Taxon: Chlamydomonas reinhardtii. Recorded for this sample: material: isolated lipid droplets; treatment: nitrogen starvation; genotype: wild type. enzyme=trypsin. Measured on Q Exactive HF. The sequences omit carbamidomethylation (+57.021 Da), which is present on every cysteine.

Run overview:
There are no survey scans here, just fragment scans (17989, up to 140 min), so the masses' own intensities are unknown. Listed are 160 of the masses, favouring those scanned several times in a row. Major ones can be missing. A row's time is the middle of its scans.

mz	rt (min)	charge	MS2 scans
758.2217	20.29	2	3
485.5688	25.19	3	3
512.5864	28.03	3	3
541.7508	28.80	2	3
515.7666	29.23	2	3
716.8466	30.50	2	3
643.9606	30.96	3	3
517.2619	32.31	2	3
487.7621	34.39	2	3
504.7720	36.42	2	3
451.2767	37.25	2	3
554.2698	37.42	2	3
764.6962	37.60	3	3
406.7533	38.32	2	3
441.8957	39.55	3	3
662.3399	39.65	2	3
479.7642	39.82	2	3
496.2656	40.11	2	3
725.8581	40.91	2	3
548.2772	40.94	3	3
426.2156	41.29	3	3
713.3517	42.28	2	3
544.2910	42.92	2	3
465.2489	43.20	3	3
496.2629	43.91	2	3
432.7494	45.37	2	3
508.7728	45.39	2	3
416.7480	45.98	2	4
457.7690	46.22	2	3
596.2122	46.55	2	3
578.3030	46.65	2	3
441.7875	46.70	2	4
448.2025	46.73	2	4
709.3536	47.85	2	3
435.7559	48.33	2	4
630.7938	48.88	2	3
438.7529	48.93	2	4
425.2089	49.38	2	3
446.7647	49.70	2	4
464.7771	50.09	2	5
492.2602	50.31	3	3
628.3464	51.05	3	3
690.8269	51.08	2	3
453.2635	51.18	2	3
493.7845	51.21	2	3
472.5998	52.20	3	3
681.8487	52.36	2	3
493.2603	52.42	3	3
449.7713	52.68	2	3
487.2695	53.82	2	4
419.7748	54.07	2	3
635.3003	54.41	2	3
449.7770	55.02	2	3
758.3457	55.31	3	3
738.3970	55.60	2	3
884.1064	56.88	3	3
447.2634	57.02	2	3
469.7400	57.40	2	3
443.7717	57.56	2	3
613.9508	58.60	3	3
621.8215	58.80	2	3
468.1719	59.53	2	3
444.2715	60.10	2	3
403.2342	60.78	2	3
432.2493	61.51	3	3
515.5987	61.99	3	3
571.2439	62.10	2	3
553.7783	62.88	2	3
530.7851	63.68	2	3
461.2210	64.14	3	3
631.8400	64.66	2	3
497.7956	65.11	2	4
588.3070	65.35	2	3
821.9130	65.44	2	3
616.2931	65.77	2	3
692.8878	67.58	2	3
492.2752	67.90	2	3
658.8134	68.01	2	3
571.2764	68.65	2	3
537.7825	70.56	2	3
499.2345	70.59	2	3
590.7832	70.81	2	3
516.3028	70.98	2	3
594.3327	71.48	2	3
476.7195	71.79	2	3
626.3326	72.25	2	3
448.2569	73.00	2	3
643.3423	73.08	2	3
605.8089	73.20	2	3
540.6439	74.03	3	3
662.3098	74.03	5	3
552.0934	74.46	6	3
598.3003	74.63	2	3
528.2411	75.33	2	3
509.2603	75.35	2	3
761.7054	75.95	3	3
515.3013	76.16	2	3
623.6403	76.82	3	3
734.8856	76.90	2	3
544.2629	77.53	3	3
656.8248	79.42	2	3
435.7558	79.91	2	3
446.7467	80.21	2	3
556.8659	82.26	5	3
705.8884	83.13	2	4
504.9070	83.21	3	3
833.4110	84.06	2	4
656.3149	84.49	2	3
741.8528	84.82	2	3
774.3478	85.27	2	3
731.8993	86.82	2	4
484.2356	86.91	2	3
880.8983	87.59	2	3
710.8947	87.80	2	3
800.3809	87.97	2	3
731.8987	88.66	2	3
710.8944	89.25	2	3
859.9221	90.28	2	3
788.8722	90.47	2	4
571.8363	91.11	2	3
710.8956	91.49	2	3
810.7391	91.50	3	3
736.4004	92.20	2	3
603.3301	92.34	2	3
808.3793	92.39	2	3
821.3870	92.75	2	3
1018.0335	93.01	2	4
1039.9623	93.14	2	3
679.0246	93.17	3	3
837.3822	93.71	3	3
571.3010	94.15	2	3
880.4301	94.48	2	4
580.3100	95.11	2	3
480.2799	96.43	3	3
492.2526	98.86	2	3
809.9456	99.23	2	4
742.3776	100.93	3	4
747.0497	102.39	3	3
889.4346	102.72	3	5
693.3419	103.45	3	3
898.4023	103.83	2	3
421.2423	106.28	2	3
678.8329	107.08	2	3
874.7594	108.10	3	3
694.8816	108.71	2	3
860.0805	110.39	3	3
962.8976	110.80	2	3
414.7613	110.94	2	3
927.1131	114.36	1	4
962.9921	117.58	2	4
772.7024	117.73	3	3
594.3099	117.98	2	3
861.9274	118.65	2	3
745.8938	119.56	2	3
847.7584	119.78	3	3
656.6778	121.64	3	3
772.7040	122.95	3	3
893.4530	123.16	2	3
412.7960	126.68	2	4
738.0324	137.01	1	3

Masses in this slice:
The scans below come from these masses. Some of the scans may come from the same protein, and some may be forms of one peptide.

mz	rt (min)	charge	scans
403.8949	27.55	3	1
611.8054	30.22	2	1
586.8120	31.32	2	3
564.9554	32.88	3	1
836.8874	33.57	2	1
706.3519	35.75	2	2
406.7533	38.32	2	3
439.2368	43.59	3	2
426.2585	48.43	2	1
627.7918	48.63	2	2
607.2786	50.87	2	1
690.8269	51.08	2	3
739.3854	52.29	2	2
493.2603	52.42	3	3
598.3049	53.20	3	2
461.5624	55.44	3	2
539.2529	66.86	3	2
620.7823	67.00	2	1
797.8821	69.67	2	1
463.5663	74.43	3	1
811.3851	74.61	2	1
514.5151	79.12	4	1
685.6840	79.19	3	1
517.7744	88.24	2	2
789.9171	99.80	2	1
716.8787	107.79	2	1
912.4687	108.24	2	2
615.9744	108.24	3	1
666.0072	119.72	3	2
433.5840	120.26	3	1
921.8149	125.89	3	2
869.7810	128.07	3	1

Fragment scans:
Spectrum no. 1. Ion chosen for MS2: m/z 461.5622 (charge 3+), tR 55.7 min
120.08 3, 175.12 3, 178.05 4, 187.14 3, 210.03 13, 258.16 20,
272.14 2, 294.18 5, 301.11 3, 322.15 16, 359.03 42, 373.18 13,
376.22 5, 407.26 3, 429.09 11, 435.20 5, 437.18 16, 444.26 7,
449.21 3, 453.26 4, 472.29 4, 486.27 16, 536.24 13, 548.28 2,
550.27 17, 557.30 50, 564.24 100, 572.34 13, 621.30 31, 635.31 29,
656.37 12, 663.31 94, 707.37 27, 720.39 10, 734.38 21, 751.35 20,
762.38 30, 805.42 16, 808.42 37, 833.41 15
Best candidate: DRYEVVALDM(ox)R (prob. 0.99)
Ion assignments:
120.08 3 (n/a), 175.12 3 (y1), 178.05 4 (n/a), 187.14 3 (n/a), 210.03 13 (n/a), 258.16 20 (y2-CH4SO),
272.14 2 (b2), 294.18 5 (n/a), 301.11 3 (n/a), 322.15 16 (y2), 359.03 42 (n/a), 373.18 13 (b6-NH3++),
376.22 5 (n/a), 407.26 3 (n/a), 429.09 11 (n/a), 435.20 5 (b3), 437.18 16 (y3), 444.26 7 (n/a),
449.21 3 (internal RYE), 453.26 4 (n/a), 472.29 4 (n/a), 486.27 16 (y4-CH4SO), 536.24 13 (a4), 548.28 2 (internal RYEV),
550.27 17 (y4), 557.30 50 (y5-CH4SO), 564.24 100 (b4), 572.34 13 (n/a), 621.30 31 (y5), 635.31 29 (a5),
656.37 12 (y6-CH4SO), 663.31 94 (b5), 707.37 27 (n/a), 720.39 10 (n/a), 734.38 21 (a6), 751.35 20 (n/a),
762.38 30 (b6), 805.42 16 (a7), 808.42 37 (n/a), 833.41 15 (b7)

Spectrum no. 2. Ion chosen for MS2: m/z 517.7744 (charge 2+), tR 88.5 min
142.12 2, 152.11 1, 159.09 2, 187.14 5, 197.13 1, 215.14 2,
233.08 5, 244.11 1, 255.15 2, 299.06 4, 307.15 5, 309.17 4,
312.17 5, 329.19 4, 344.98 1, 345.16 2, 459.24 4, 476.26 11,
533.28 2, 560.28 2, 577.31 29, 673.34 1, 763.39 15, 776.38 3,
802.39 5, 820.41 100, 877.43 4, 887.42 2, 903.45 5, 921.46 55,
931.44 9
Best candidate: LTGWTFGPR (prob. 0.99)
Ion assignments:
142.12 2 (n/a), 152.11 1 (n/a), 159.09 2 (immonium W), 187.14 5 (a2), 197.13 1 (b2-H2O), 215.14 2 (b2),
233.08 5 (n/a), 244.11 1 (internal GW), 255.15 2 (y2-NH3), 299.06 4 (n/a), 307.15 5 (n/a), 309.17 4 (n/a),
312.17 5 (y3-NH3), 329.19 4 (y3), 344.98 1 (n/a), 345.16 2 (internal TGW), 459.24 4 (y4-NH3), 476.26 11 (y4),
533.28 2 (n/a), 560.28 2 (y5-NH3), 577.31 29 (y5), 673.34 1 (n/a), 763.39 15 (n/a), 776.38 3 (n/a),
802.39 5 (y7-H2O), 820.41 100 (y7), 877.43 4 (n/a), 887.42 2 (n/a), 903.45 5 (y8-H2O), 921.46 55 (y8),
931.44 9 (n/a)

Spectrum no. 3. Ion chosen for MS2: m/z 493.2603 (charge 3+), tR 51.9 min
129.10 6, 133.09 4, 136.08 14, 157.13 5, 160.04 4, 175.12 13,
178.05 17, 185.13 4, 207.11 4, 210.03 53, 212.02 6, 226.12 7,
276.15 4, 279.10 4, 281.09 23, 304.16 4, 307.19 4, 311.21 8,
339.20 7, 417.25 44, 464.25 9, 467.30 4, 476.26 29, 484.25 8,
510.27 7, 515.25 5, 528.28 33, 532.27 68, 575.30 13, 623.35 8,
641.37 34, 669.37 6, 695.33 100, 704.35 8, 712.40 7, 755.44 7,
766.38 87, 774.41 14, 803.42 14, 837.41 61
Best candidate: SSKPAGIAAYDLER (prob. 0.99)
Ion assignments:
129.10 6 (n/a), 133.09 4 (n/a), 136.08 14 (immonium Y), 157.13 5 (internal IA-CO), 160.04 4 (n/a), 175.12 13 (y1),
178.05 17 (n/a), 185.13 4 (internal IA), 207.11 4 (n/a), 210.03 53 (n/a), 212.02 6 (n/a), 226.12 7 (internal PAG),
276.15 4 (n/a), 279.10 4 (internal YD), 281.09 23 (n/a), 304.16 4 (y2), 307.19 4 (n/a), 311.21 8 (n/a),
339.20 7 (internal PAGI), 417.25 44 (y3), 464.25 9 (y13+++), 467.30 4 (n/a), 476.26 29 (n/a), 484.25 8 (n/a),
510.27 7 (b6-H2O), 515.25 5 (y4-NH3), 528.28 33 (b6), 532.27 68 (y4), 575.30 13 (n/a), 623.35 8 (b7-H2O),
641.37 34 (b7), 669.37 6 (n/a), 695.33 100 (y5), 704.35 8 (n/a), 712.40 7 (b8), 755.44 7 (n/a),
766.38 87 (y6), 774.41 14 (n/a), 803.42 14 (n/a), 837.41 61 (y7)

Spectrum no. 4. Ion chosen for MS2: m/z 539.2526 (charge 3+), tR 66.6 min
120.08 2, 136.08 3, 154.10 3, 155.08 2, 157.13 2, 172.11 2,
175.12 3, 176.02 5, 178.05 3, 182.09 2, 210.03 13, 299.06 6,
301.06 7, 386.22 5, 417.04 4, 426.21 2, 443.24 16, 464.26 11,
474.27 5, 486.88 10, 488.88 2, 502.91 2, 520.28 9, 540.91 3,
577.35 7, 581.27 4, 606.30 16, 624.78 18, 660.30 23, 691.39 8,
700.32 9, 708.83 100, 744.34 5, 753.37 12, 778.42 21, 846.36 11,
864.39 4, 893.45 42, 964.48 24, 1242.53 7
Best candidate: QAPASSGIEFYGPNR, carrying a sodium ion in place of a proton (+21.982 Da) at an undetermined site (prob. 0.90)
Ion assignments:
120.08 2 (immonium F), 136.08 3 (immonium Y), 154.10 3 (n/a), 155.08 2 (internal GP), 157.13 2 (n/a), 172.11 2 (a2),
175.12 3 (y1), 176.02 5 (n/a), 178.05 3 (n/a), 182.09 2 (b2-H2O), 210.03 13 (n/a), 299.06 6 (n/a),
301.06 7 (n/a), 386.22 5 (y3), 417.04 4 (n/a), 426.21 2 (y4-NH3), 443.24 16 (y4), 464.26 11 (n/a),
474.27 5 (n/a), 486.88 10 (n/a), 488.88 2 (n/a), 502.91 2 (n/a), 520.28 9 (n/a), 540.91 3 (n/a),
577.35 7 (n/a), 581.27 4 (y10++), 606.30 16 (y5), 624.78 18 (y11++), 660.30 23 (y12++), 691.39 8 (n/a),
700.32 9 (y13-NH3++), 708.83 100 (y13++), 744.34 5 (y14++), 753.37 12 (y6), 778.42 21 (n/a), 846.36 11 (b9-NH3),
864.39 4 (n/a), 893.45 42 (n/a), 964.48 24 (n/a), 1242.53 7 (n/a)

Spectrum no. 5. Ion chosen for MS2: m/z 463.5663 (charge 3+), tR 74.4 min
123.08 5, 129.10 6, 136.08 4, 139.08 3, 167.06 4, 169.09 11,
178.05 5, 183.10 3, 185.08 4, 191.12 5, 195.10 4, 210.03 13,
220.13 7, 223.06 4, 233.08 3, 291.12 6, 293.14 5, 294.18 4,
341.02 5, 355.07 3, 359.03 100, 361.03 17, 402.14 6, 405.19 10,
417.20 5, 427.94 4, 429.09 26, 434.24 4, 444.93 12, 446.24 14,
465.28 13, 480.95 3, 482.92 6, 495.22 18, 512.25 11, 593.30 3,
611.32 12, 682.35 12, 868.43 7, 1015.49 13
Best candidate: SGTKFGEAVW(diox)FK (prob. 0.90)
Ion assignments:
123.08 5 (n/a), 129.10 6 (y1-H2O), 136.08 4 (n/a), 139.08 3 (n/a), 167.06 4 (n/a), 169.09 11 (n/a),
178.05 5 (n/a), 183.10 3 (n/a), 185.08 4 (n/a), 191.12 5 (n/a), 195.10 4 (n/a), 210.03 13 (n/a),
220.13 7 (n/a), 223.06 4 (n/a), 233.08 3 (n/a), 291.12 6 (n/a), 293.14 5 (n/a), 294.18 4 (y2),
341.02 5 (n/a), 355.07 3 (n/a), 359.03 100 (n/a), 361.03 17 (n/a), 402.14 6 (n/a), 405.19 10 (n/a),
417.20 5 (n/a), 427.94 4 (n/a), 429.09 26 (n/a), 434.24 4 (n/a), 444.93 12 (n/a), 446.24 14 (n/a),
465.28 13 (n/a), 480.95 3 (n/a), 482.92 6 (n/a), 495.22 18 (y3-NH3), 512.25 11 (y3), 593.30 3 (n/a),
611.32 12 (y4), 682.35 12 (y5), 868.43 7 (y7), 1015.49 13 (y8)

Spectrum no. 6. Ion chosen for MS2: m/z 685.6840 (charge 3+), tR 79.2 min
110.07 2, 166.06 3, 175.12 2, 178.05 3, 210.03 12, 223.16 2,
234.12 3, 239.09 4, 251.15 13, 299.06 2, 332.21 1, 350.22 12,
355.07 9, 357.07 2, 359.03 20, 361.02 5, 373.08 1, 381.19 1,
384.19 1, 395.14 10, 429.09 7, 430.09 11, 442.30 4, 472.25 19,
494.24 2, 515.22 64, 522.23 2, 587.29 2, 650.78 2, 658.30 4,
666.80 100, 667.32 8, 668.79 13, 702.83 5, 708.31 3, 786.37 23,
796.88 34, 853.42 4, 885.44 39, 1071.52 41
Best candidate: LHVLPEASHWVQADAPER (prob. 0.99)
Ion assignments:
110.07 2 (immonium H), 166.06 3 (n/a), 175.12 2 (y1), 178.05 3 (n/a), 210.03 12 (n/a), 223.16 2 (a2),
234.12 3 (n/a), 239.09 4 (n/a), 251.15 13 (b2), 299.06 2 (n/a), 332.21 1 (b3-H2O), 350.22 12 (b3),
355.07 9 (n/a), 357.07 2 (n/a), 359.03 20 (n/a), 361.02 5 (n/a), 373.08 1 (n/a), 381.19 1 (n/a),
384.19 1 (y3-NH3), 395.14 10 (n/a), 429.09 7 (n/a), 430.09 11 (n/a), 442.30 4 (n/a), 472.25 19 (y4),
494.24 2 (n/a), 515.22 64 (n/a), 522.23 2 (internal PEASH), 587.29 2 (y5), 650.78 2 (n/a), 658.30 4 (y6),
666.80 100 (n/a), 667.32 8 (n/a), 668.79 13 (n/a), 702.83 5 (n/a), 708.31 3 (internal PEASHW), 786.37 23 (y7),
796.88 34 (y14++), 853.42 4 (y15++), 885.44 39 (y8), 1071.52 41 (y9)

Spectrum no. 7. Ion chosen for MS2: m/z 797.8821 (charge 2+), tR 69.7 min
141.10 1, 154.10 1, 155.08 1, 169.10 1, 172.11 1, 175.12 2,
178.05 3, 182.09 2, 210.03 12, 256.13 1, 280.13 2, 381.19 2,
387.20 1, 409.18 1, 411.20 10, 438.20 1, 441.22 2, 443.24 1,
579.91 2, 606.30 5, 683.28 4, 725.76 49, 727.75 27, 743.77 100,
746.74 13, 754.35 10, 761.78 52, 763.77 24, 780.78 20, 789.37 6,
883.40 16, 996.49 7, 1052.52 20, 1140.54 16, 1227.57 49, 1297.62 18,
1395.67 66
Best candidate: QAPASSGIEFYGPN(deam)R (prob. 0.40)
Ion assignments:
141.10 1 (n/a), 154.10 1 (n/a), 155.08 1 (n/a), 169.10 1 (n/a), 172.11 1 (a2), 175.12 2 (y1),
178.05 3 (n/a), 182.09 2 (b2-H2O), 210.03 12 (n/a), 256.13 1 (internal PAS), 280.13 2 (b3-NH3), 381.19 2 (n/a),
387.20 1 (y3), 409.18 1 (n/a), 411.20 10 (n/a), 438.20 1 (b5-NH3), 441.22 2 (n/a), 443.24 1 (n/a),
579.91 2 (n/a), 606.30 5 (n/a), 683.28 4 (n/a), 725.76 49 (n/a), 727.75 27 (n/a), 743.77 100 (n/a),
746.74 13 (n/a), 754.35 10 (y6), 761.78 52 (n/a), 763.77 24 (n/a), 780.78 20 (n/a), 789.37 6 (precursor-NH3++),
883.40 16 (y7), 996.49 7 (y8), 1052.52 20 (n/a), 1140.54 16 (y10), 1227.57 49 (y11), 1297.62 18 (n/a),
1395.67 66 (n/a)

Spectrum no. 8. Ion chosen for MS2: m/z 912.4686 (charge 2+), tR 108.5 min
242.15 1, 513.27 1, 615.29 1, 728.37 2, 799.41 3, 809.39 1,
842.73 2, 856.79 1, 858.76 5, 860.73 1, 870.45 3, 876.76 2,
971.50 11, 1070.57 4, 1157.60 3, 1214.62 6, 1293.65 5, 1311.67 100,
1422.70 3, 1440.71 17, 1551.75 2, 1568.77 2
Best candidate: AALQEPGSVTAALNYYR (prob. 0.99)
Ion assignments:
242.15 1 (internal LQ), 513.27 1 (b5), 615.29 1 (y4), 728.37 2 (y5), 799.41 3 (y6), 809.39 1 (n/a),
842.73 2 (n/a), 856.79 1 (n/a), 858.76 5 (n/a), 860.73 1 (n/a), 870.45 3 (y7), 876.76 2 (n/a),
971.50 11 (y8), 1070.57 4 (y9), 1157.60 3 (y10), 1214.62 6 (y11), 1293.65 5 (n/a), 1311.67 100 (y12),
1422.70 3 (y13-H2O), 1440.71 17 (y13), 1551.75 2 (y14-NH3), 1568.77 2 (y14)

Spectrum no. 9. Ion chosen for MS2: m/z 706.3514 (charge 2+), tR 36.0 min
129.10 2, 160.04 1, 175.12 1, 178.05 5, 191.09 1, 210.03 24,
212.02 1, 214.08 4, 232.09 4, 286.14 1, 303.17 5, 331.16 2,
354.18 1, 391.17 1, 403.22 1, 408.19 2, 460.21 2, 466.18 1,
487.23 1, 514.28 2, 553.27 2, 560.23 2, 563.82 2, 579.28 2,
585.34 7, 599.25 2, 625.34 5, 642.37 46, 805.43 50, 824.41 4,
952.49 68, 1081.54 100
Best candidate: SSGVEFYGPNRAK (prob. 0.99)
Ion assignments:
129.10 2 (y1-H2O), 160.04 1 (n/a), 175.12 1 (n/a), 178.05 5 (n/a), 191.09 1 (n/a), 210.03 24 (n/a),
212.02 1 (n/a), 214.08 4 (b3-H2O), 232.09 4 (b3), 286.14 1 (internal GVE), 303.17 5 (a4), 331.16 2 (b4),
354.18 1 (n/a), 391.17 1 (n/a), 403.22 1 (y7++), 408.19 2 (n/a), 460.21 2 (b5), 466.18 1 (n/a),
487.23 1 (n/a), 514.28 2 (n/a), 553.27 2 (n/a), 560.23 2 (n/a), 563.82 2 (n/a), 579.28 2 (n/a),
585.34 7 (y5), 599.25 2 (n/a), 625.34 5 (y6-NH3), 642.37 46 (y6), 805.43 50 (y7), 824.41 4 (n/a),
952.49 68 (y8), 1081.54 100 (y9)

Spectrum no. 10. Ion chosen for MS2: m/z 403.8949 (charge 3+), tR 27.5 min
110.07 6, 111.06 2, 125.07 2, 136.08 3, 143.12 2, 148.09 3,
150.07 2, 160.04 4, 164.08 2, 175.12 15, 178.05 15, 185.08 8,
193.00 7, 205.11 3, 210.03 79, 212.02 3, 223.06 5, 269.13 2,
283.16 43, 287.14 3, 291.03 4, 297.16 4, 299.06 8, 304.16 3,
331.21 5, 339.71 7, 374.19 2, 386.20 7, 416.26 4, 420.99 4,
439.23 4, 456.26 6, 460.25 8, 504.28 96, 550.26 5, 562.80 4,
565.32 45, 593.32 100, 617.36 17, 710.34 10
Best candidate: GLREHITVER (prob. 0.99)
Ion assignments:
110.07 6 (immonium H), 111.06 2 (n/a), 125.07 2 (n/a), 136.08 3 (n/a), 143.12 2 (a2), 148.09 3 (n/a),
150.07 2 (n/a), 160.04 4 (n/a), 164.08 2 (n/a), 175.12 15 (y1), 178.05 15 (n/a), 185.08 8 (n/a),
193.00 7 (n/a), 205.11 3 (n/a), 210.03 79 (n/a), 212.02 3 (n/a), 223.06 5 (n/a), 269.13 2 (n/a),
283.16 43 (n/a), 287.14 3 (y2-NH3), 291.03 4 (n/a), 297.16 4 (b5++), 299.06 8 (n/a), 304.16 3 (y2),
331.21 5 (n/a), 339.71 7 (n/a), 374.19 2 (n/a), 386.20 7 (y3-NH3), 416.26 4 (n/a), 420.99 4 (n/a),
439.23 4 (b4-NH3), 456.26 6 (b4), 460.25 8 (n/a), 504.28 96 (y4), 550.26 5 (n/a), 562.80 4 (n/a),
565.32 45 (a5), 593.32 100 (b5), 617.36 17 (y5), 710.34 10 (n/a)

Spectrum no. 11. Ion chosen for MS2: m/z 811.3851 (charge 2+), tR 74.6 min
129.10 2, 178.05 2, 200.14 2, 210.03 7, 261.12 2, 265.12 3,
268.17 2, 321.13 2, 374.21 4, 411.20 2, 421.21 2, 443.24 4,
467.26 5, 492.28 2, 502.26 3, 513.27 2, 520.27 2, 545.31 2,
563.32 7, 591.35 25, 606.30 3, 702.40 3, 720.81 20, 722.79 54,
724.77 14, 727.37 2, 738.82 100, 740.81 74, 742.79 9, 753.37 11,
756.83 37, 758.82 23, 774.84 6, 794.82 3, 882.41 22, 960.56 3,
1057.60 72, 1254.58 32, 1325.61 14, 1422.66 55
Best candidate: QAPAS(fo)SGIEFYGPNR (prob. 0.45); QAPASS(fo)GIEFYGPNR (prob. 0.45)
The site of the modification is ambiguous.
Ion assignments, assuming the first:
129.10 2 (n/a), 178.05 2 (n/a), 200.14 2 (n/a), 210.03 7 (n/a), 261.12 2 (n/a), 265.12 3 (n/a),
268.17 2 (n/a), 321.13 2 (n/a), 374.21 4 (n/a), 411.20 2 (n/a), 421.21 2 (n/a), 443.24 4 (y4),
467.26 5 (n/a), 492.28 2 (n/a), 502.26 3 (n/a), 513.27 2 (n/a), 520.27 2 (n/a), 545.31 2 (n/a),
563.32 7 (n/a), 591.35 25 (n/a), 606.30 3 (y5), 702.40 3 (n/a), 720.81 20 (n/a), 722.79 54 (n/a),
724.77 14 (n/a), 727.37 2 (n/a), 738.82 100 (n/a), 740.81 74 (n/a), 742.79 9 (n/a), 753.37 11 (y6),
756.83 37 (n/a), 758.82 23 (n/a), 774.84 6 (n/a), 794.82 3 (n/a), 882.41 22 (y7), 960.56 3 (n/a),
1057.60 72 (n/a), 1254.58 32 (y11), 1325.61 14 (y12), 1422.66 55 (y13)

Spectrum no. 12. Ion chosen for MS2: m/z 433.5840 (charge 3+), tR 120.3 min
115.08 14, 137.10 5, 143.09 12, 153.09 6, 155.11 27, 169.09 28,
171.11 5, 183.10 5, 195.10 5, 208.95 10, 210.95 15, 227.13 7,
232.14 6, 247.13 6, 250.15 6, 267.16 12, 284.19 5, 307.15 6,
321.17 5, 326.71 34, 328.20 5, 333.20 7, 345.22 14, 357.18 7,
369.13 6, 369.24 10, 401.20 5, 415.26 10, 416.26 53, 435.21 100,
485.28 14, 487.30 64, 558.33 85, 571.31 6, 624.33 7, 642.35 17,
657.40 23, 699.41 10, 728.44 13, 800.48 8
Best candidate: LTADVAAVAAALGR (prob. 0.99)
Ion assignments:
115.08 14 (n/a), 137.10 5 (n/a), 143.09 12 (n/a), 153.09 6 (n/a), 155.11 27 (n/a), 169.09 28 (n/a),
171.11 5 (n/a), 183.10 5 (n/a), 195.10 5 (n/a), 208.95 10 (n/a), 210.95 15 (n/a), 227.13 7 (n/a),
232.14 6 (y2), 247.13 6 (n/a), 250.15 6 (n/a), 267.16 12 (n/a), 284.19 5 (n/a), 307.15 6 (n/a),
321.17 5 (n/a), 326.71 34 (n/a), 328.20 5 (y3-NH3), 333.20 7 (n/a), 345.22 14 (y3), 357.18 7 (internal ADVA),
369.13 6 (n/a), 369.24 10 (n/a), 401.20 5 (b4), 415.26 10 (n/a), 416.26 53 (y4), 435.21 100 (n/a),
485.28 14 (n/a), 487.30 64 (y5), 558.33 85 (y6), 571.31 6 (b6), 624.33 7 (b7-H2O), 642.35 17 (b7),
657.40 23 (y7), 699.41 10 (n/a), 728.44 13 (y8), 800.48 8 (n/a)

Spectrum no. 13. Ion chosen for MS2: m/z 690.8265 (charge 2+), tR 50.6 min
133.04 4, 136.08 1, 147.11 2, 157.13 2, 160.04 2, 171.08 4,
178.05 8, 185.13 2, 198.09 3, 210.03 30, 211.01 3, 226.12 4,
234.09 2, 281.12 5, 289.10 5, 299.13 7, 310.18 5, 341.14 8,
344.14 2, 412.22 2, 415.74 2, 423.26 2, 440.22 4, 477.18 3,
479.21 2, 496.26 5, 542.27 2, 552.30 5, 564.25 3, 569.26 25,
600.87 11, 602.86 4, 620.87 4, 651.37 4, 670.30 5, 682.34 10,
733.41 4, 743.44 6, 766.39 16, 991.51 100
Best candidate: GACTPQDVEIYK (prob. 0.99)
Ion assignments:
133.04 4 (immonium C(cam)), 136.08 1 (immonium Y), 147.11 2 (y1), 157.13 2 (n/a), 160.04 2 (n/a), 171.08 4 (n/a),
178.05 8 (n/a), 185.13 2 (n/a), 198.09 3 (n/a), 210.03 30 (n/a), 211.01 3 (n/a), 226.12 4 (internal PQ),
234.09 2 (n/a), 281.12 5 (n/a), 289.10 5 (b3), 299.13 7 (n/a), 310.18 5 (y2), 341.14 8 (internal PQD),
344.14 2 (internal DVE), 412.22 2 (n/a), 415.74 2 (n/a), 423.26 2 (y3), 440.22 4 (internal PQDV), 477.18 3 (n/a),
479.21 2 (n/a), 496.26 5 (y8++), 542.27 2 (n/a), 552.30 5 (y4), 564.25 3 (n/a), 569.26 25 (internal PQDVE),
600.87 11 (n/a), 602.86 4 (n/a), 620.87 4 (n/a), 651.37 4 (y5), 670.30 5 (n/a), 682.34 10 (internal PQDVEI),
733.41 4 (n/a), 743.44 6 (n/a), 766.39 16 (y6), 991.51 100 (y8)

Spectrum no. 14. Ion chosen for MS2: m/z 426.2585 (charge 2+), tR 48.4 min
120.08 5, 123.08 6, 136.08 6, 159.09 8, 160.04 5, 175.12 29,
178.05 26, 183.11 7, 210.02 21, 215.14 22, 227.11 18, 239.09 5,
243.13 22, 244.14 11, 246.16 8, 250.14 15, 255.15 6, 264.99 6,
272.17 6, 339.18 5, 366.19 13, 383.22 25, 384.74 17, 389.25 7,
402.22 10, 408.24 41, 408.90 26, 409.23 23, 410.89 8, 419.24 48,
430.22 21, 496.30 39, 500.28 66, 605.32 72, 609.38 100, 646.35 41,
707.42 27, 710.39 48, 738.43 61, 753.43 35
Best candidate: LELIHAR (prob. 0.99)
Ion assignments:
120.08 5 (n/a), 123.08 6 (n/a), 136.08 6 (n/a), 159.09 8 (n/a), 160.04 5 (n/a), 175.12 29 (y1),
178.05 26 (n/a), 183.11 7 (n/a), 210.02 21 (n/a), 215.14 22 (a2), 227.11 18 (n/a), 239.09 5 (n/a),
243.13 22 (b2), 244.14 11 (n/a), 246.16 8 (y2), 250.14 15 (n/a), 255.15 6 (n/a), 264.99 6 (n/a),
272.17 6 (n/a), 339.18 5 (n/a), 366.19 13 (y3-NH3), 383.22 25 (y3), 384.74 17 (n/a), 389.25 7 (n/a),
402.22 10 (n/a), 408.24 41 (n/a), 408.90 26 (n/a), 409.23 23 (n/a), 410.89 8 (n/a), 419.24 48 (n/a),
430.22 21 (n/a), 496.30 39 (y4), 500.28 66 (n/a), 605.32 72 (n/a), 609.38 100 (y5), 646.35 41 (n/a),
707.42 27 (n/a), 710.39 48 (n/a), 738.43 61 (y6), 753.43 35 (n/a)

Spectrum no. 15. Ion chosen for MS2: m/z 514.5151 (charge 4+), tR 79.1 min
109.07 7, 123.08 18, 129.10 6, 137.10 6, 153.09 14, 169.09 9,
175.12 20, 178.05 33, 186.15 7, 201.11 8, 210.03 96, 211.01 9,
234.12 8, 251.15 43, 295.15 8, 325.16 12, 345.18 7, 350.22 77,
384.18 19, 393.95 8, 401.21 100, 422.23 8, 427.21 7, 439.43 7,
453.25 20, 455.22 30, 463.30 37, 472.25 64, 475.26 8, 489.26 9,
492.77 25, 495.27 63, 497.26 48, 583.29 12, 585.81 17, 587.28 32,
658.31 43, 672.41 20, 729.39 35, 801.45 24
The same neutral mass as scan 6, at another charge and at about the same time. Shared peaks include that scan's b2, b3, y1, y4, y5 and y6.
Best candidate: LHVLPEASHWVQADAPER (prob. 0.99)
Ion assignments:
109.07 7 (n/a), 123.08 18 (n/a), 129.10 6 (n/a), 137.10 6 (n/a), 153.09 14 (n/a), 169.09 9 (n/a),
175.12 20 (y1), 178.05 33 (n/a), 186.15 7 (n/a), 201.11 8 (y3++), 210.03 96 (n/a), 211.01 9 (n/a),
234.12 8 (n/a), 251.15 43 (b2), 295.15 8 (n/a), 325.16 12 (n/a), 345.18 7 (n/a), 350.22 77 (b3),
384.18 19 (y3-NH3), 393.95 8 (n/a), 401.21 100 (y3), 422.23 8 (n/a), 427.21 7 (y15++++), 439.43 7 (n/a),
453.25 20 (n/a), 455.22 30 (y4-NH3), 463.30 37 (b4), 472.25 64 (y4), 475.26 8 (n/a), 489.26 9 (n/a),
492.77 25 (b9++), 495.27 63 (n/a), 497.26 48 (n/a), 583.29 12 (n/a), 585.81 17 (b10++), 587.28 32 (y5),
658.31 43 (y6), 672.41 20 (n/a), 729.39 35 (n/a), 801.45 24 (n/a)

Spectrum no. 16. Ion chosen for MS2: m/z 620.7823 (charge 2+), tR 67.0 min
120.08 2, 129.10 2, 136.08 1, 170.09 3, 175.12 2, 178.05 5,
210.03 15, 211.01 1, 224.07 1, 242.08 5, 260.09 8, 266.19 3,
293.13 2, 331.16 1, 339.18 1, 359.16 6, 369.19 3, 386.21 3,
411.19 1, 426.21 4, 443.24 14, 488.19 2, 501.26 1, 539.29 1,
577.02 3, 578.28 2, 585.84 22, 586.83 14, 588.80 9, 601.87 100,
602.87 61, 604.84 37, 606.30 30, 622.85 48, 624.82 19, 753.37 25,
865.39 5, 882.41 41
Best candidate: (fo)-SSGVEFYGPNR (prob. 0.75); S(fo)SGVEFYGPNR (prob. 0.05); SS(fo)GVEFYGPNR (prob. 0.05)
The site of the modification is ambiguous.
Ion assignments, assuming the first:
120.08 2 (immonium F), 129.10 2 (n/a), 136.08 1 (immonium Y), 170.09 3 (n/a), 175.12 2 (y1), 178.05 5 (n/a),
210.03 15 (n/a), 211.01 1 (n/a), 224.07 1 (n/a), 242.08 5 (b3-H2O), 260.09 8 (b3), 266.19 3 (n/a),
293.13 2 (n/a), 331.16 1 (a4), 339.18 1 (n/a), 359.16 6 (b4), 369.19 3 (y3-NH3), 386.21 3 (y3),
411.19 1 (n/a), 426.21 4 (y4-NH3), 443.24 14 (y4), 488.19 2 (b5), 501.26 1 (n/a), 539.29 1 (n/a),
577.02 3 (n/a), 578.28 2 (n/a), 585.84 22 (n/a), 586.83 14 (n/a), 588.80 9 (n/a), 601.87 100 (n/a),
602.87 61 (n/a), 604.84 37 (n/a), 606.30 30 (y5), 622.85 48 (n/a), 624.82 19 (n/a), 753.37 25 (y6),
865.39 5 (n/a), 882.41 41 (y7)

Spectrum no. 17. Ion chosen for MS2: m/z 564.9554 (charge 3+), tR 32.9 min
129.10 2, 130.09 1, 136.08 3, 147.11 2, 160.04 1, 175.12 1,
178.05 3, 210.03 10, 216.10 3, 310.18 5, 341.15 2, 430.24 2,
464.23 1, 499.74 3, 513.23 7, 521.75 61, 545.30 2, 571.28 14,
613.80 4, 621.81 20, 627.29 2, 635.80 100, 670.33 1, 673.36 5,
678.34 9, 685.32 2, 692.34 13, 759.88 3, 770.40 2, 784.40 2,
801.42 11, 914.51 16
Best candidate: RRGACTPQDVEIYK (prob. 0.90)
Ion assignments:
129.10 2 (y1-H2O), 130.09 1 (y1-NH3), 136.08 3 (immonium Y), 147.11 2 (y1), 160.04 1 (n/a), 175.12 1 (n/a),
178.05 3 (n/a), 210.03 10 (n/a), 216.10 3 (n/a), 310.18 5 (y2), 341.15 2 (internal PQD), 430.24 2 (n/a),
464.23 1 (b8++), 499.74 3 (n/a), 513.23 7 (b9-NH3++), 521.75 61 (b9++), 545.30 2 (n/a), 571.28 14 (b10++),
613.80 4 (n/a), 621.81 20 (n/a), 627.29 2 (b11-NH3++), 635.80 100 (b11++), 670.33 1 (n/a), 673.36 5 (n/a),
678.34 9 (n/a), 685.32 2 (b6-NH3), 692.34 13 (b12++), 759.88 3 (y13-H2O++), 770.40 2 (n/a), 784.40 2 (n/a),
801.42 11 (n/a), 914.51 16 (n/a)

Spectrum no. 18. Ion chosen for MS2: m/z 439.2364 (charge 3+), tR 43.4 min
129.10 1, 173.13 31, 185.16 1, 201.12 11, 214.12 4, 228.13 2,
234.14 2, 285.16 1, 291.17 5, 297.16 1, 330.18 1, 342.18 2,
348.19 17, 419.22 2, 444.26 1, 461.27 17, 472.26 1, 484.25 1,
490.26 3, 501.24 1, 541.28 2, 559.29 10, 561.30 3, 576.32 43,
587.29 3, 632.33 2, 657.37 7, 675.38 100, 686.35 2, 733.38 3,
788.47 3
Best candidate: GAAAAAAVTAAAGSAGK (prob. 0.90)
Ion assignments:
129.10 1 (y1-H2O), 173.13 31 (n/a), 185.16 1 (n/a), 201.12 11 (n/a), 214.12 4 (n/a), 228.13 2 (n/a),
234.14 2 (n/a), 285.16 1 (n/a), 291.17 5 (n/a), 297.16 1 (n/a), 330.18 1 (n/a), 342.18 2 (b5),
348.19 17 (n/a), 419.22 2 (y5), 444.26 1 (n/a), 461.27 17 (n/a), 472.26 1 (n/a), 484.25 1 (b7),
490.26 3 (y6), 501.24 1 (n/a), 541.28 2 (n/a), 559.29 10 (n/a), 561.30 3 (y7), 576.32 43 (n/a),
587.29 3 (n/a), 632.33 2 (y8), 657.37 7 (n/a), 675.38 100 (n/a), 686.35 2 (n/a), 733.38 3 (y9),
788.47 3 (n/a)

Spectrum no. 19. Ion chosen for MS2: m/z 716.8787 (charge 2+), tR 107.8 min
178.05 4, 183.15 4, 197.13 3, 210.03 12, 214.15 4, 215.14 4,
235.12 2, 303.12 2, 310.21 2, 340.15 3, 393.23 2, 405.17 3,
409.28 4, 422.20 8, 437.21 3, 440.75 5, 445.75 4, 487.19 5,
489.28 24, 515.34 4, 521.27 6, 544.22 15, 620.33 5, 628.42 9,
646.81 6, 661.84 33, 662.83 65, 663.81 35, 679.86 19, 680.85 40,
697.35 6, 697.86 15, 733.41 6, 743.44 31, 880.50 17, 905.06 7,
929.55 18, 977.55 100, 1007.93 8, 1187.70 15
Best candidate: QLDM(ox)PVLVVW(diox)GK (prob. 0.35)
Ion assignments:
178.05 4 (n/a), 183.15 4 (n/a), 197.13 3 (n/a), 210.03 12 (n/a), 214.15 4 (a2), 215.14 4 (n/a),
235.12 2 (n/a), 303.12 2 (n/a), 310.21 2 (n/a), 340.15 3 (b3-NH3), 393.23 2 (n/a), 405.17 3 (y3-NH3),
409.28 4 (n/a), 422.20 8 (y3), 437.21 3 (n/a), 440.75 5 (n/a), 445.75 4 (n/a), 487.19 5 (b4-NH3),
489.28 24 (n/a), 515.34 4 (n/a), 521.27 6 (y4), 544.22 15 (n/a), 620.33 5 (y5), 628.42 9 (n/a),
646.81 6 (n/a), 661.84 33 (n/a), 662.83 65 (n/a), 663.81 35 (n/a), 679.86 19 (n/a), 680.85 40 (n/a),
697.35 6 (n/a), 697.86 15 (n/a), 733.41 6 (y6), 743.44 31 (n/a), 880.50 17 (n/a), 905.06 7 (n/a),
929.55 18 (y8), 977.55 100 (n/a), 1007.93 8 (n/a), 1187.70 15 (n/a)

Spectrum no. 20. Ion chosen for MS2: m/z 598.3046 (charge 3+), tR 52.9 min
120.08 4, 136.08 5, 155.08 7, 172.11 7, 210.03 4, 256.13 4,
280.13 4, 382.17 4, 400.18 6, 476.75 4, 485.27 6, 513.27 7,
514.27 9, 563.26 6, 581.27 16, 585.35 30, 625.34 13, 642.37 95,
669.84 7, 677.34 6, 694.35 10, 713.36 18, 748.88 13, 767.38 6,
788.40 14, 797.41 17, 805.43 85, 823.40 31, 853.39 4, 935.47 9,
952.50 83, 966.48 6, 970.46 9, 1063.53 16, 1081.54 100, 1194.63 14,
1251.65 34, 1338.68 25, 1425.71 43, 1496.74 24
Compared with scan 4, the neutral mass is about 177.16 Da heavier. Moved by the same mass, divided by the ion's charge: scan 4's y10++ to 669.84 (y12++ here), y11++ to 713.36 (y13++ here), y12++ to 748.88 (y14++ here), y13++ to 797.41 (y15++ here).
Best candidate: QAPASSGIEFYGPNRAK (prob. 0.99)
Ion assignments:
120.08 4 (immonium F), 136.08 5 (immonium Y), 155.08 7 (internal GP), 172.11 7 (a2), 210.03 4 (n/a), 256.13 4 (internal PAS),
280.13 4 (b3-NH3), 382.17 4 (n/a), 400.18 6 (internal PASSG), 476.75 4 (y8++), 485.27 6 (n/a), 513.27 7 (internal PASSGI),
514.27 9 (n/a), 563.26 6 (n/a), 581.27 16 (b7-H2O), 585.35 30 (y5), 625.34 13 (y6-NH3), 642.37 95 (y6),
669.84 7 (y12++), 677.34 6 (n/a), 694.35 10 (b8-H2O), 713.36 18 (y13++), 748.88 13 (y14++), 767.38 6 (n/a),
788.40 14 (y7-NH3), 797.41 17 (y15++), 805.43 85 (y7), 823.40 31 (b9-H2O), 853.39 4 (n/a), 935.47 9 (y8-NH3),
952.50 83 (y8), 966.48 6 (n/a), 970.46 9 (b10-H2O), 1063.53 16 (y9-H2O), 1081.54 100 (y9), 1194.63 14 (y10),
1251.65 34 (y11), 1338.68 25 (y12), 1425.71 43 (y13), 1496.74 24 (y14)

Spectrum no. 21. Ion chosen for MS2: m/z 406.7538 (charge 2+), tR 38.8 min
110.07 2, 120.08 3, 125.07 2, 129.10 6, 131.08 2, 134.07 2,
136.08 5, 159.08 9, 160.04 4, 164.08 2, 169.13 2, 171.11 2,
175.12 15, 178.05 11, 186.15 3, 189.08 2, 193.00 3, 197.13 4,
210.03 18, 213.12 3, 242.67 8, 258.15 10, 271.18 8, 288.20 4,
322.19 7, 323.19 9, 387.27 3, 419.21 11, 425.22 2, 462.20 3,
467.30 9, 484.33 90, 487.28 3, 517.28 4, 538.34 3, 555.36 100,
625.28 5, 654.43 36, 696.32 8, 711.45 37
Best candidate: TGVAPVLR (prob. 0.99)
Ion assignments:
110.07 2 (n/a), 120.08 3 (n/a), 125.07 2 (n/a), 129.10 6 (n/a), 131.08 2 (a2), 134.07 2 (n/a),
136.08 5 (n/a), 159.08 9 (b2), 160.04 4 (n/a), 164.08 2 (n/a), 169.13 2 (internal PV-CO), 171.11 2 (internal VA),
175.12 15 (y1), 178.05 11 (n/a), 186.15 3 (n/a), 189.08 2 (n/a), 193.00 3 (n/a), 197.13 4 (internal PV),
210.03 18 (n/a), 213.12 3 (n/a), 242.67 8 (y4++), 258.15 10 (b3), 271.18 8 (y2-NH3), 288.20 4 (y2),
322.19 7 (n/a), 323.19 9 (n/a), 387.27 3 (y3), 419.21 11 (n/a), 425.22 2 (n/a), 462.20 3 (n/a),
467.30 9 (y4-NH3), 484.33 90 (y4), 487.28 3 (n/a), 517.28 4 (n/a), 538.34 3 (y5-NH3), 555.36 100 (y5),
625.28 5 (n/a), 654.43 36 (y6), 696.32 8 (n/a), 711.45 37 (y7)

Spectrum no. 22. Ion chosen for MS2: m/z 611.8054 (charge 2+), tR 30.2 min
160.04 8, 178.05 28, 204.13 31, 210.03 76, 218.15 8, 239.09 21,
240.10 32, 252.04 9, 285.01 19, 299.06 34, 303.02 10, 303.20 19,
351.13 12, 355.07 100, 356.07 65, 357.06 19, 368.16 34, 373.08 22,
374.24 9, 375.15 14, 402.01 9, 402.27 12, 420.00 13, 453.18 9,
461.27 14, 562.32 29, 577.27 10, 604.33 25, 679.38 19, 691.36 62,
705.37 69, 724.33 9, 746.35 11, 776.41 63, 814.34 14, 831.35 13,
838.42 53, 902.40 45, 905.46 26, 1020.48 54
Best candidate: QQQFETSAVGK (prob. 0.99)
Ion assignments:
160.04 8 (n/a), 178.05 28 (n/a), 204.13 31 (y2), 210.03 76 (n/a), 218.15 8 (n/a), 239.09 21 (n/a),
240.10 32 (b2-NH3), 252.04 9 (n/a), 285.01 19 (n/a), 299.06 34 (n/a), 303.02 10 (n/a), 303.20 19 (y3),
351.13 12 (n/a), 355.07 100 (n/a), 356.07 65 (n/a), 357.06 19 (n/a), 368.16 34 (b3-NH3), 373.08 22 (n/a),
374.24 9 (y4), 375.15 14 (n/a), 402.01 9 (n/a), 402.27 12 (n/a), 420.00 13 (n/a), 453.18 9 (n/a),
461.27 14 (y5), 562.32 29 (y6), 577.27 10 (n/a), 604.33 25 (n/a), 679.38 19 (n/a), 691.36 62 (y7),
705.37 69 (n/a), 724.33 9 (n/a), 746.35 11 (n/a), 776.41 63 (n/a), 814.34 14 (n/a), 831.35 13 (b7-H2O),
838.42 53 (y8), 902.40 45 (b8-H2O), 905.46 26 (n/a), 1020.48 54 (n/a)
Likely co-fragmented peptide: GAADEATSDALAK/2 at m/z 610.30, with y2 218.15, y4 402.27, y6 604.33, y8 776.41, y9 905.46, y10 1020.48

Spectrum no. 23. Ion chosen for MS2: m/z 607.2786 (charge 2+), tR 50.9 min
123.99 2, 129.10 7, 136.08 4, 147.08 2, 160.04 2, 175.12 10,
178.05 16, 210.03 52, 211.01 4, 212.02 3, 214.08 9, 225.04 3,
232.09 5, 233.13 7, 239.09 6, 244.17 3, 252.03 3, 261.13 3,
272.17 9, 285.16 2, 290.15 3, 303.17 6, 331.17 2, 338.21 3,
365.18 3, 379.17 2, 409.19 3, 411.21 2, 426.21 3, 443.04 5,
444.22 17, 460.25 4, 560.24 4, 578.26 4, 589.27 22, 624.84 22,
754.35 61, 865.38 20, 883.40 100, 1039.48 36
Relative to scan 9, this peptide measures about 198.15 Da lighter. Shared peaks include scan 9's b3 and b4. Moved by the same mass: scan 9's y6 to 444.22 (y4 here), y8 to 754.35 (y6 here), y9 to 883.40 (y7 here).
Best candidate: SSGVEFYGPN(deam)R (prob. 0.98)
Ion assignments:
123.99 2 (n/a), 129.10 7 (n/a), 136.08 4 (immonium Y), 147.08 2 (a2), 160.04 2 (n/a), 175.12 10 (y1),
178.05 16 (n/a), 210.03 52 (n/a), 211.01 4 (n/a), 212.02 3 (n/a), 214.08 9 (b3-H2O), 225.04 3 (n/a),
232.09 5 (b3), 233.13 7 (n/a), 239.09 6 (n/a), 244.17 3 (n/a), 252.03 3 (n/a), 261.13 3 (n/a),
272.17 9 (n/a), 285.16 2 (n/a), 290.15 3 (y2), 303.17 6 (a4), 331.17 2 (b4), 338.21 3 (n/a),
365.18 3 (n/a), 379.17 2 (n/a), 409.19 3 (n/a), 411.21 2 (n/a), 426.21 3 (n/a), 443.04 5 (n/a),
444.22 17 (y4), 460.25 4 (n/a), 560.24 4 (n/a), 578.26 4 (n/a), 589.27 22 (n/a), 624.84 22 (n/a),
754.35 61 (y6), 865.38 20 (y7-H2O), 883.40 100 (y7), 1039.48 36 (y9)

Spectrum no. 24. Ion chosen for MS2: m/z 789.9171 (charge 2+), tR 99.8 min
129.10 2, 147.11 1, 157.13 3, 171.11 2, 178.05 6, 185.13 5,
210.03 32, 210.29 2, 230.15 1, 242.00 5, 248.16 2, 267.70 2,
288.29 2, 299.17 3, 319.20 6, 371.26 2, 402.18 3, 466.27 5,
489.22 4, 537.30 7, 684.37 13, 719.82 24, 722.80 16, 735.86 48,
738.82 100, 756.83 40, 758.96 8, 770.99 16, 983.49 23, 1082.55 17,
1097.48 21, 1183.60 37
Best candidate: LANPTVNNAFAFATK (prob. 0.99)
Ion assignments:
129.10 2 (y1-H2O), 147.11 1 (y1), 157.13 3 (a2), 171.11 2 (n/a), 178.05 6 (n/a), 185.13 5 (b2),
210.03 32 (n/a), 210.29 2 (n/a), 230.15 1 (y2-H2O), 242.00 5 (n/a), 248.16 2 (y2), 267.70 2 (n/a),
288.29 2 (n/a), 299.17 3 (b3), 319.20 6 (y3), 371.26 2 (n/a), 402.18 3 (n/a), 466.27 5 (y4),
489.22 4 (n/a), 537.30 7 (y5), 684.37 13 (y6), 719.82 24 (n/a), 722.80 16 (n/a), 735.86 48 (n/a),
738.82 100 (n/a), 756.83 40 (n/a), 758.96 8 (n/a), 770.99 16 (n/a), 983.49 23 (y9), 1082.55 17 (y10),
1097.48 21 (n/a), 1183.60 37 (y11)

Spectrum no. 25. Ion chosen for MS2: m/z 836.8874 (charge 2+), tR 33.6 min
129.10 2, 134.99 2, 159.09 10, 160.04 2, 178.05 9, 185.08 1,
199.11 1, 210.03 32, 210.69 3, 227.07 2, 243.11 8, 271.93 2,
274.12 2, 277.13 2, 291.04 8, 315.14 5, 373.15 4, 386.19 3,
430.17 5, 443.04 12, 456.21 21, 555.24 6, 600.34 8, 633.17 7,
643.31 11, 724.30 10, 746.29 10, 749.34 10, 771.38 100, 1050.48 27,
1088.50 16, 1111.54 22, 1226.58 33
Best candidate: KAGGGNTGQPTAADWQN (prob. 0.90)
Ion assignments:
129.10 2 (n/a), 134.99 2 (n/a), 159.09 10 (immonium W), 160.04 2 (n/a), 178.05 9 (n/a), 185.08 1 (n/a),
199.11 1 (internal PT), 210.03 32 (n/a), 210.69 3 (n/a), 227.07 2 (n/a), 243.11 8 (y2-H2O), 271.93 2 (n/a),
274.12 2 (n/a), 277.13 2 (n/a), 291.04 8 (n/a), 315.14 5 (internal WQ), 373.15 4 (n/a), 386.19 3 (b9++),
430.17 5 (y3-NH3), 443.04 12 (n/a), 456.21 21 (internal PTAAD), 555.24 6 (n/a), 600.34 8 (n/a), 633.17 7 (n/a),
643.31 11 (b8), 724.30 10 (n/a), 746.29 10 (n/a), 749.34 10 (n/a), 771.38 100 (b9), 1050.48 27 (n/a),
1088.50 16 (n/a), 1111.54 22 (b13), 1226.58 33 (b14)

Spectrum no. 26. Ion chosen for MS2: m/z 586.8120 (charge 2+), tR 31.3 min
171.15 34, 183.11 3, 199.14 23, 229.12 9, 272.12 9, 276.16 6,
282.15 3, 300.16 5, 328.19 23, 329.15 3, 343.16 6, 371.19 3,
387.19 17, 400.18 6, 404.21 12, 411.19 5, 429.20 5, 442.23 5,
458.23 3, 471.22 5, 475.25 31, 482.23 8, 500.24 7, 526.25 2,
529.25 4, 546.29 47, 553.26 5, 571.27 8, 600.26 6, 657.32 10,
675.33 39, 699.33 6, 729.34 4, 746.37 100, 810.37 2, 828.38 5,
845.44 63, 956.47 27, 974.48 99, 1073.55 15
Best candidate: VVEVAEAAQEK (prob. 0.99)
Ion assignments:
171.15 34 (a2), 183.11 3 (n/a), 199.14 23 (b2), 229.12 9 (internal VE), 272.12 9 (internal AEA), 276.16 6 (y2),
282.15 3 (internal EVA-H2O), 300.16 5 (internal EVA), 328.19 23 (b3), 329.15 3 (internal AQE), 343.16 6 (internal AEAA), 371.19 3 (internal VAEA),
387.19 17 (y3-NH3), 400.18 6 (internal EAAQ), 404.21 12 (y3), 411.19 5 (n/a), 429.20 5 (internal EVAE), 442.23 5 (n/a),
458.23 3 (y4-NH3), 471.22 5 (n/a), 475.25 31 (y4), 482.23 8 (n/a), 500.24 7 (n/a), 526.25 2 (n/a),
529.25 4 (n/a), 546.29 47 (y5), 553.26 5 (n/a), 571.27 8 (n/a), 600.26 6 (n/a), 657.32 10 (y6-H2O),
675.33 39 (y6), 699.33 6 (n/a), 729.34 4 (y7-NH3), 746.37 100 (y7), 810.37 2 (n/a), 828.38 5 (n/a),
845.44 63 (y8), 956.47 27 (y9-H2O), 974.48 99 (y9), 1073.55 15 (y10)

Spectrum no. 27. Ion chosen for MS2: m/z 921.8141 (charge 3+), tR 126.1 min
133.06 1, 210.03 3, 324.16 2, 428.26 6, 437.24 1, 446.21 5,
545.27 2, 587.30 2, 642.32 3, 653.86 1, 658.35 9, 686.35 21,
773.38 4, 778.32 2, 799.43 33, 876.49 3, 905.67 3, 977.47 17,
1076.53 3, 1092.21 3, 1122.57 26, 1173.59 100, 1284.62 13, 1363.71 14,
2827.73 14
Best candidate: RTELADLPPELAGVQPVGFDTEPGVR (prob. 0.90)
Ion assignments:
133.06 1 (n/a), 210.03 3 (n/a), 324.16 2 (internal PPE), 428.26 6 (y4), 437.24 1 (internal LPPE), 446.21 5 (n/a),
545.27 2 (n/a), 587.30 2 (y11++), 642.32 3 (y12-H2O++), 653.86 1 (b12++), 658.35 9 (y6), 686.35 21 (b6),
773.38 4 (y7), 778.32 2 (n/a), 799.43 33 (b7), 876.49 3 (n/a), 905.67 3 (n/a), 977.47 17 (y9),
1076.53 3 (y10), 1092.21 3 (n/a), 1122.57 26 (b10), 1173.59 100 (y11), 1284.62 13 (y12-NH3), 1363.71 14 (b13),
2827.73 14 (n/a)

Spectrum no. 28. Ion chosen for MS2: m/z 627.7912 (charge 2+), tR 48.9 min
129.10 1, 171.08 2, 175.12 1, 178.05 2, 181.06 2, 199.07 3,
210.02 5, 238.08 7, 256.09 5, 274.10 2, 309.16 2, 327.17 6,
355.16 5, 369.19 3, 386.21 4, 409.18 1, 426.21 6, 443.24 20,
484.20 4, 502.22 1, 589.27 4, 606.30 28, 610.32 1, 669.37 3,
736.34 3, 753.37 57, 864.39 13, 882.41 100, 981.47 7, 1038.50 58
Best candidate: (ac)-SSGVEFYGPNR (prob. 0.75)
Ion assignments:
129.10 1 (n/a), 171.08 2 (n/a), 175.12 1 (y1), 178.05 2 (n/a), 181.06 2 (n/a), 199.07 3 (b2-H2O),
210.02 5 (n/a), 238.08 7 (n/a), 256.09 5 (b3-H2O), 274.10 2 (b3), 309.16 2 (n/a), 327.17 6 (n/a),
355.16 5 (b4-H2O), 369.19 3 (y3-NH3), 386.21 4 (y3), 409.18 1 (n/a), 426.21 6 (y4-NH3), 443.24 20 (y4),
484.20 4 (b5-H2O), 502.22 1 (b5), 589.27 4 (y5-NH3), 606.30 28 (y5), 610.32 1 (n/a), 669.37 3 (n/a),
736.34 3 (y6-NH3), 753.37 57 (y6), 864.39 13 (y7-H2O), 882.41 100 (y7), 981.47 7 (y8), 1038.50 58 (y9)

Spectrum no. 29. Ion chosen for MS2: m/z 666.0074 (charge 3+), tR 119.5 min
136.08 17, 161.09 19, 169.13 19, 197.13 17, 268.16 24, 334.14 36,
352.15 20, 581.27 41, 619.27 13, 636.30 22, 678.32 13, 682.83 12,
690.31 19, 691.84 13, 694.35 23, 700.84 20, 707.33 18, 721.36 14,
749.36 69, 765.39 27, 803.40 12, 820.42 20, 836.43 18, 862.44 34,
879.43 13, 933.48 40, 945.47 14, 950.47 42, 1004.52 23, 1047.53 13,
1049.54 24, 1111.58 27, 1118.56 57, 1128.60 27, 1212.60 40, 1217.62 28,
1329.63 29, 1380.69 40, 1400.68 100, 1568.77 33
Best candidate: AAAASRACRTGAVAVSATM(ox)R as its M+2 isotope (prob. 0.55)
Ion assignments:
136.08 17 (n/a), 161.09 19 (n/a), 169.13 19 (n/a), 197.13 17 (n/a), 268.16 24 (n/a), 334.14 36 (n/a),
352.15 20 (n/a), 581.27 41 (y5), 619.27 13 (n/a), 636.30 22 (n/a), 678.32 13 (n/a), 682.83 12 (n/a),
690.31 19 (n/a), 691.84 13 (n/a), 694.35 23 (n/a), 700.84 20 (n/a), 707.33 18 (n/a), 721.36 14 (n/a),
749.36 69 (n/a), 765.39 27 (n/a), 803.40 12 (y15-NH3++), 820.42 20 (n/a), 836.43 18 (n/a), 862.44 34 (n/a),
879.43 13 (n/a), 933.48 40 (n/a), 945.47 14 (n/a), 950.47 42 (n/a), 1004.52 23 (n/a), 1047.53 13 (n/a),
1049.54 24 (n/a), 1111.58 27 (n/a), 1118.56 57 (n/a), 1128.60 27 (n/a), 1212.60 40 (n/a), 1217.62 28 (y12-H2O),
1329.63 29 (n/a), 1380.69 40 (n/a), 1400.68 100 (n/a), 1568.77 33 (n/a)

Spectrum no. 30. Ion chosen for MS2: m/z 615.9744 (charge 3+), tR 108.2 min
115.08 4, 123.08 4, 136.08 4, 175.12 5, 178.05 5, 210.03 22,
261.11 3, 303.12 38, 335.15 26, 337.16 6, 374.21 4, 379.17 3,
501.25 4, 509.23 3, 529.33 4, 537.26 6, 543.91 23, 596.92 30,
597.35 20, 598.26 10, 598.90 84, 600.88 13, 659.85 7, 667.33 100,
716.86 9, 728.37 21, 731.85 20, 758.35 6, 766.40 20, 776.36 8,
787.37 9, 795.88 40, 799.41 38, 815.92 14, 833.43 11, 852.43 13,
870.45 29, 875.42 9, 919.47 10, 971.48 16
Against scan 8, the neutral mass is about 21.98 Da heavier. Recurring here: that scan's y5, y6, y7 and y8.
Best candidate: AALQEPGSVTAALNYYR + a sodium ion in place of a proton (+21.982 Da) (site open) (prob. 0.90)
Ion assignments:
115.08 4 (n/a), 123.08 4 (n/a), 136.08 4 (immonium Y), 175.12 5 (y1), 178.05 5 (n/a), 210.03 22 (n/a),
261.11 3 (n/a), 303.12 38 (n/a), 335.15 26 (n/a), 337.16 6 (n/a), 374.21 4 (n/a), 379.17 3 (n/a),
501.25 4 (y3), 509.23 3 (n/a), 529.33 4 (n/a), 537.26 6 (n/a), 543.91 23 (n/a), 596.92 30 (n/a),
597.35 20 (n/a), 598.26 10 (y4-NH3), 598.90 84 (n/a), 600.88 13 (n/a), 659.85 7 (n/a), 667.33 100 (n/a),
716.86 9 (n/a), 728.37 21 (y5), 731.85 20 (y13++), 758.35 6 (b8-H2O), 766.40 20 (n/a), 776.36 8 (b8),
787.37 9 (y14-NH3++), 795.88 40 (y14++), 799.41 38 (y6), 815.92 14 (n/a), 833.43 11 (n/a), 852.43 13 (y15++),
870.45 29 (y7), 875.42 9 (b9), 919.47 10 (n/a), 971.48 16 (y8)

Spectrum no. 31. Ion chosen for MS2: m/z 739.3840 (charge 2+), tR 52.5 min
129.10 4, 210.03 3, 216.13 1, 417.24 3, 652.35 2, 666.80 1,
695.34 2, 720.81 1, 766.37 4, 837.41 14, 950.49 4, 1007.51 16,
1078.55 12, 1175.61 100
Same neutral mass as scan 3, at another charge. Recurring here: scan 3's y3, y5, y6 and y7.
Best candidate: SSKPAGIAAYDLER (prob. 0.99)
Ion assignments:
129.10 4 (n/a), 210.03 3 (n/a), 216.13 1 (internal SK), 417.24 3 (y3), 652.35 2 (y12++), 666.80 1 (n/a),
695.34 2 (y5), 720.81 1 (n/a), 766.37 4 (y6), 837.41 14 (y7), 950.49 4 (y8), 1007.51 16 (y9),
1078.55 12 (y10), 1175.61 100 (y11)

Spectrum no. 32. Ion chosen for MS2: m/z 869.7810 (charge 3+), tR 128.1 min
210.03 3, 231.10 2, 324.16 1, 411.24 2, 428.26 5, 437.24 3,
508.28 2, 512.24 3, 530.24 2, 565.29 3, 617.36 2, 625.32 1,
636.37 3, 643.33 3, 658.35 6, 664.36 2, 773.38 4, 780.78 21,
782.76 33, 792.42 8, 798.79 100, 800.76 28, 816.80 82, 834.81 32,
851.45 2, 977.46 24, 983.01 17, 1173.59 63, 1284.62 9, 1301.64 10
Relative to scan 27, the neutral mass is about 156.10 Da lighter. The peaks in common include scan 27's y4, y6, y7, y9 and y11. Shifted by that mass: scan 27's b6 to 530.24 (b5 here), b7 to 643.33 (b6 here).
Best candidate: TELADLPPELAGVQPVGFDTEPGVR (prob. 0.90)
Ion assignments:
210.03 3 (n/a), 231.10 2 (b2), 324.16 1 (internal PPE), 411.24 2 (y4-NH3), 428.26 5 (y4), 437.24 3 (internal LPPE),
508.28 2 (internal PPELA), 512.24 3 (b5-H2O), 530.24 2 (b5), 565.29 3 (n/a), 617.36 2 (n/a), 625.32 1 (b6-H2O),
636.37 3 (n/a), 643.33 3 (b6), 658.35 6 (y6), 664.36 2 (n/a), 773.38 4 (y7), 780.78 21 (n/a),
782.76 33 (n/a), 792.42 8 (n/a), 798.79 100 (n/a), 800.76 28 (n/a), 816.80 82 (n/a), 834.81 32 (n/a),
851.45 2 (n/a), 977.46 24 (y9), 983.01 17 (y19++), 1173.59 63 (y11), 1284.62 9 (y12-NH3), 1301.64 10 (y12)

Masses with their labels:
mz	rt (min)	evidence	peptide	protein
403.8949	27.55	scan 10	GLREHITVER	PTC1p
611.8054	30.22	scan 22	QQQFETSAVGK	Uncharacterized protein (A8I9E5)
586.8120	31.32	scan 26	VVEVAEAAQEK	AB hydrolase-1 domain-containing protein (A0A2K3D6X9)
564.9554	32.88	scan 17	RRGACTPQDVEIYK	AB hydrolase-1 domain-containing protein (A0A2K3D6X9)
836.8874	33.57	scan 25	KAGGGNTGQPTAADWQN	Uncharacterized protein (A8I9E5)
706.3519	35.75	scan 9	SSGVEFYGPNRAK	cabII-1
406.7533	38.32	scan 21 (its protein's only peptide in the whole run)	TGVAPVLR	Photosystem I reaction center subunit XI, chloroplastic (A8IL32) (rests on one peptide)
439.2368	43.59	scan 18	GAAAAAAVTAAAGSAGK	AB hydrolase-1 domain-containing protein (A0A2K3D6X9)
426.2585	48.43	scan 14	LELIHAR	cabII-1
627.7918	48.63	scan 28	(ac)-SSGVEFYGPNR (uncertain)	cabII-1, if the peptide is right
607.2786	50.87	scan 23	SSGVEFYGPN(deam)R	cabII-1
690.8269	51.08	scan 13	GACTPQDVEIYK	AB hydrolase-1 domain-containing protein (A0A2K3D6X9)
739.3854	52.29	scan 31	SSKPAGIAAYDLER	AB hydrolase-1 domain-containing protein (A0A2K3D6X9)
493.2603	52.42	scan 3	SSKPAGIAAYDLER	AB hydrolase-1 domain-containing protein (A0A2K3D6X9)
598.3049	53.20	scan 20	QAPASSGIEFYGPNRAK	a variant or close relative of cabII-1
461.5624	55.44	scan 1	DRYEVVALDM(ox)R	AB hydrolase-1 domain-containing protein (A0A2K3D6X9)
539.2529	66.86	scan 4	QAPASSGIEFYGPNR plus a sodium ion in place of a proton (+21.982 Da), site not determined	a variant or close relative of cabII-1
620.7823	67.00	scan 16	(fo)-SSGVEFYGPNR (site uncertain)	cabII-1
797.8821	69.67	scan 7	QAPASSGIEFYGPN(deam)R (only a guess)	a variant or close relative of cabII-1, if the peptide is right
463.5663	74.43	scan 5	SGTKFGEAVW(diox)FK	cabII-1
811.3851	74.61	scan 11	QAPAS(fo)SGIEFYGPNR (site uncertain)	a variant or close relative of cabII-1
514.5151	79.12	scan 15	LHVLPEASHWVQADAPER	AB hydrolase-1 domain-containing protein (A0A2K3D6X9)
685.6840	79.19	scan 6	LHVLPEASHWVQADAPER	AB hydrolase-1 domain-containing protein (A0A2K3D6X9)
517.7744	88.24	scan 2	LTGWTFGPR	AB hydrolase-1 domain-containing protein (A0A2K3D6X9)
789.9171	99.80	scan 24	LANPTVNNAFAFATK	cabII-1
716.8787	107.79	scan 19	QLDM(ox)PVLVVW(diox)GK (only a guess)	AB hydrolase-1 domain-containing protein (A0A2K3D6X9), if the peptide is right
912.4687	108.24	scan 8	AALQEPGSVTAALNYYR	AB hydrolase-1 domain-containing protein (A0A2K3D6X9)
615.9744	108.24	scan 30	AALQEPGSVTAALNYYR + a sodium ion in place of a proton (+21.982 Da) (site open)	AB hydrolase-1 domain-containing protein (A0A2K3D6X9)
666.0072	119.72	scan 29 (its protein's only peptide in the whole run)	AAAASRACRTGAVAVSATM(ox)R as its M+2 isotope (uncertain)	Isocitrate lyase (A0A2K3DVM0), if the peptide is right (rests on one peptide)
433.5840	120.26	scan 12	LTADVAAVAAALGR	AB hydrolase-1 domain-containing protein (A0A2K3D6X9)
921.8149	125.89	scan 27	RTELADLPPELAGVQPVGFDTEPGVR	AB hydrolase-1 domain-containing protein (A0A2K3D6X9)
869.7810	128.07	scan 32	TELADLPPELAGVQPVGFDTEPGVR	AB hydrolase-1 domain-containing protein (A0A2K3D6X9)

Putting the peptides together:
- Scans 1, 2, 3, 6, 8, 12, 13, 15, 17, 18, 26, 27, 30, 31 and 32: 12 peptides of AB hydrolase-1 domain-containing protein (CHLRE_12g540550v5, A0A2K3D6X9). These scans cover residues 66-100, 128-138, 143-170, 262-292, 348-365, 406-422 and 446-456 of its 490 residues. Scan 19 may belong here too.
- Scans 4, 5, 9, 11, 14, 16, 20, 23 and 24: 7 peptides of Chlorophyll a-b binding protein of LHCII type I, chloroplastic (cabII-1, P14273) or of its close relatives. Scans 7 and 28 may belong here too.
- Scans 22 and 25: 2 peptides of Uncharacterized protein (CHLRE_02g092650v5, A8I9E5). These scans cover residues 54-64 and 78-94 of its 94 residues.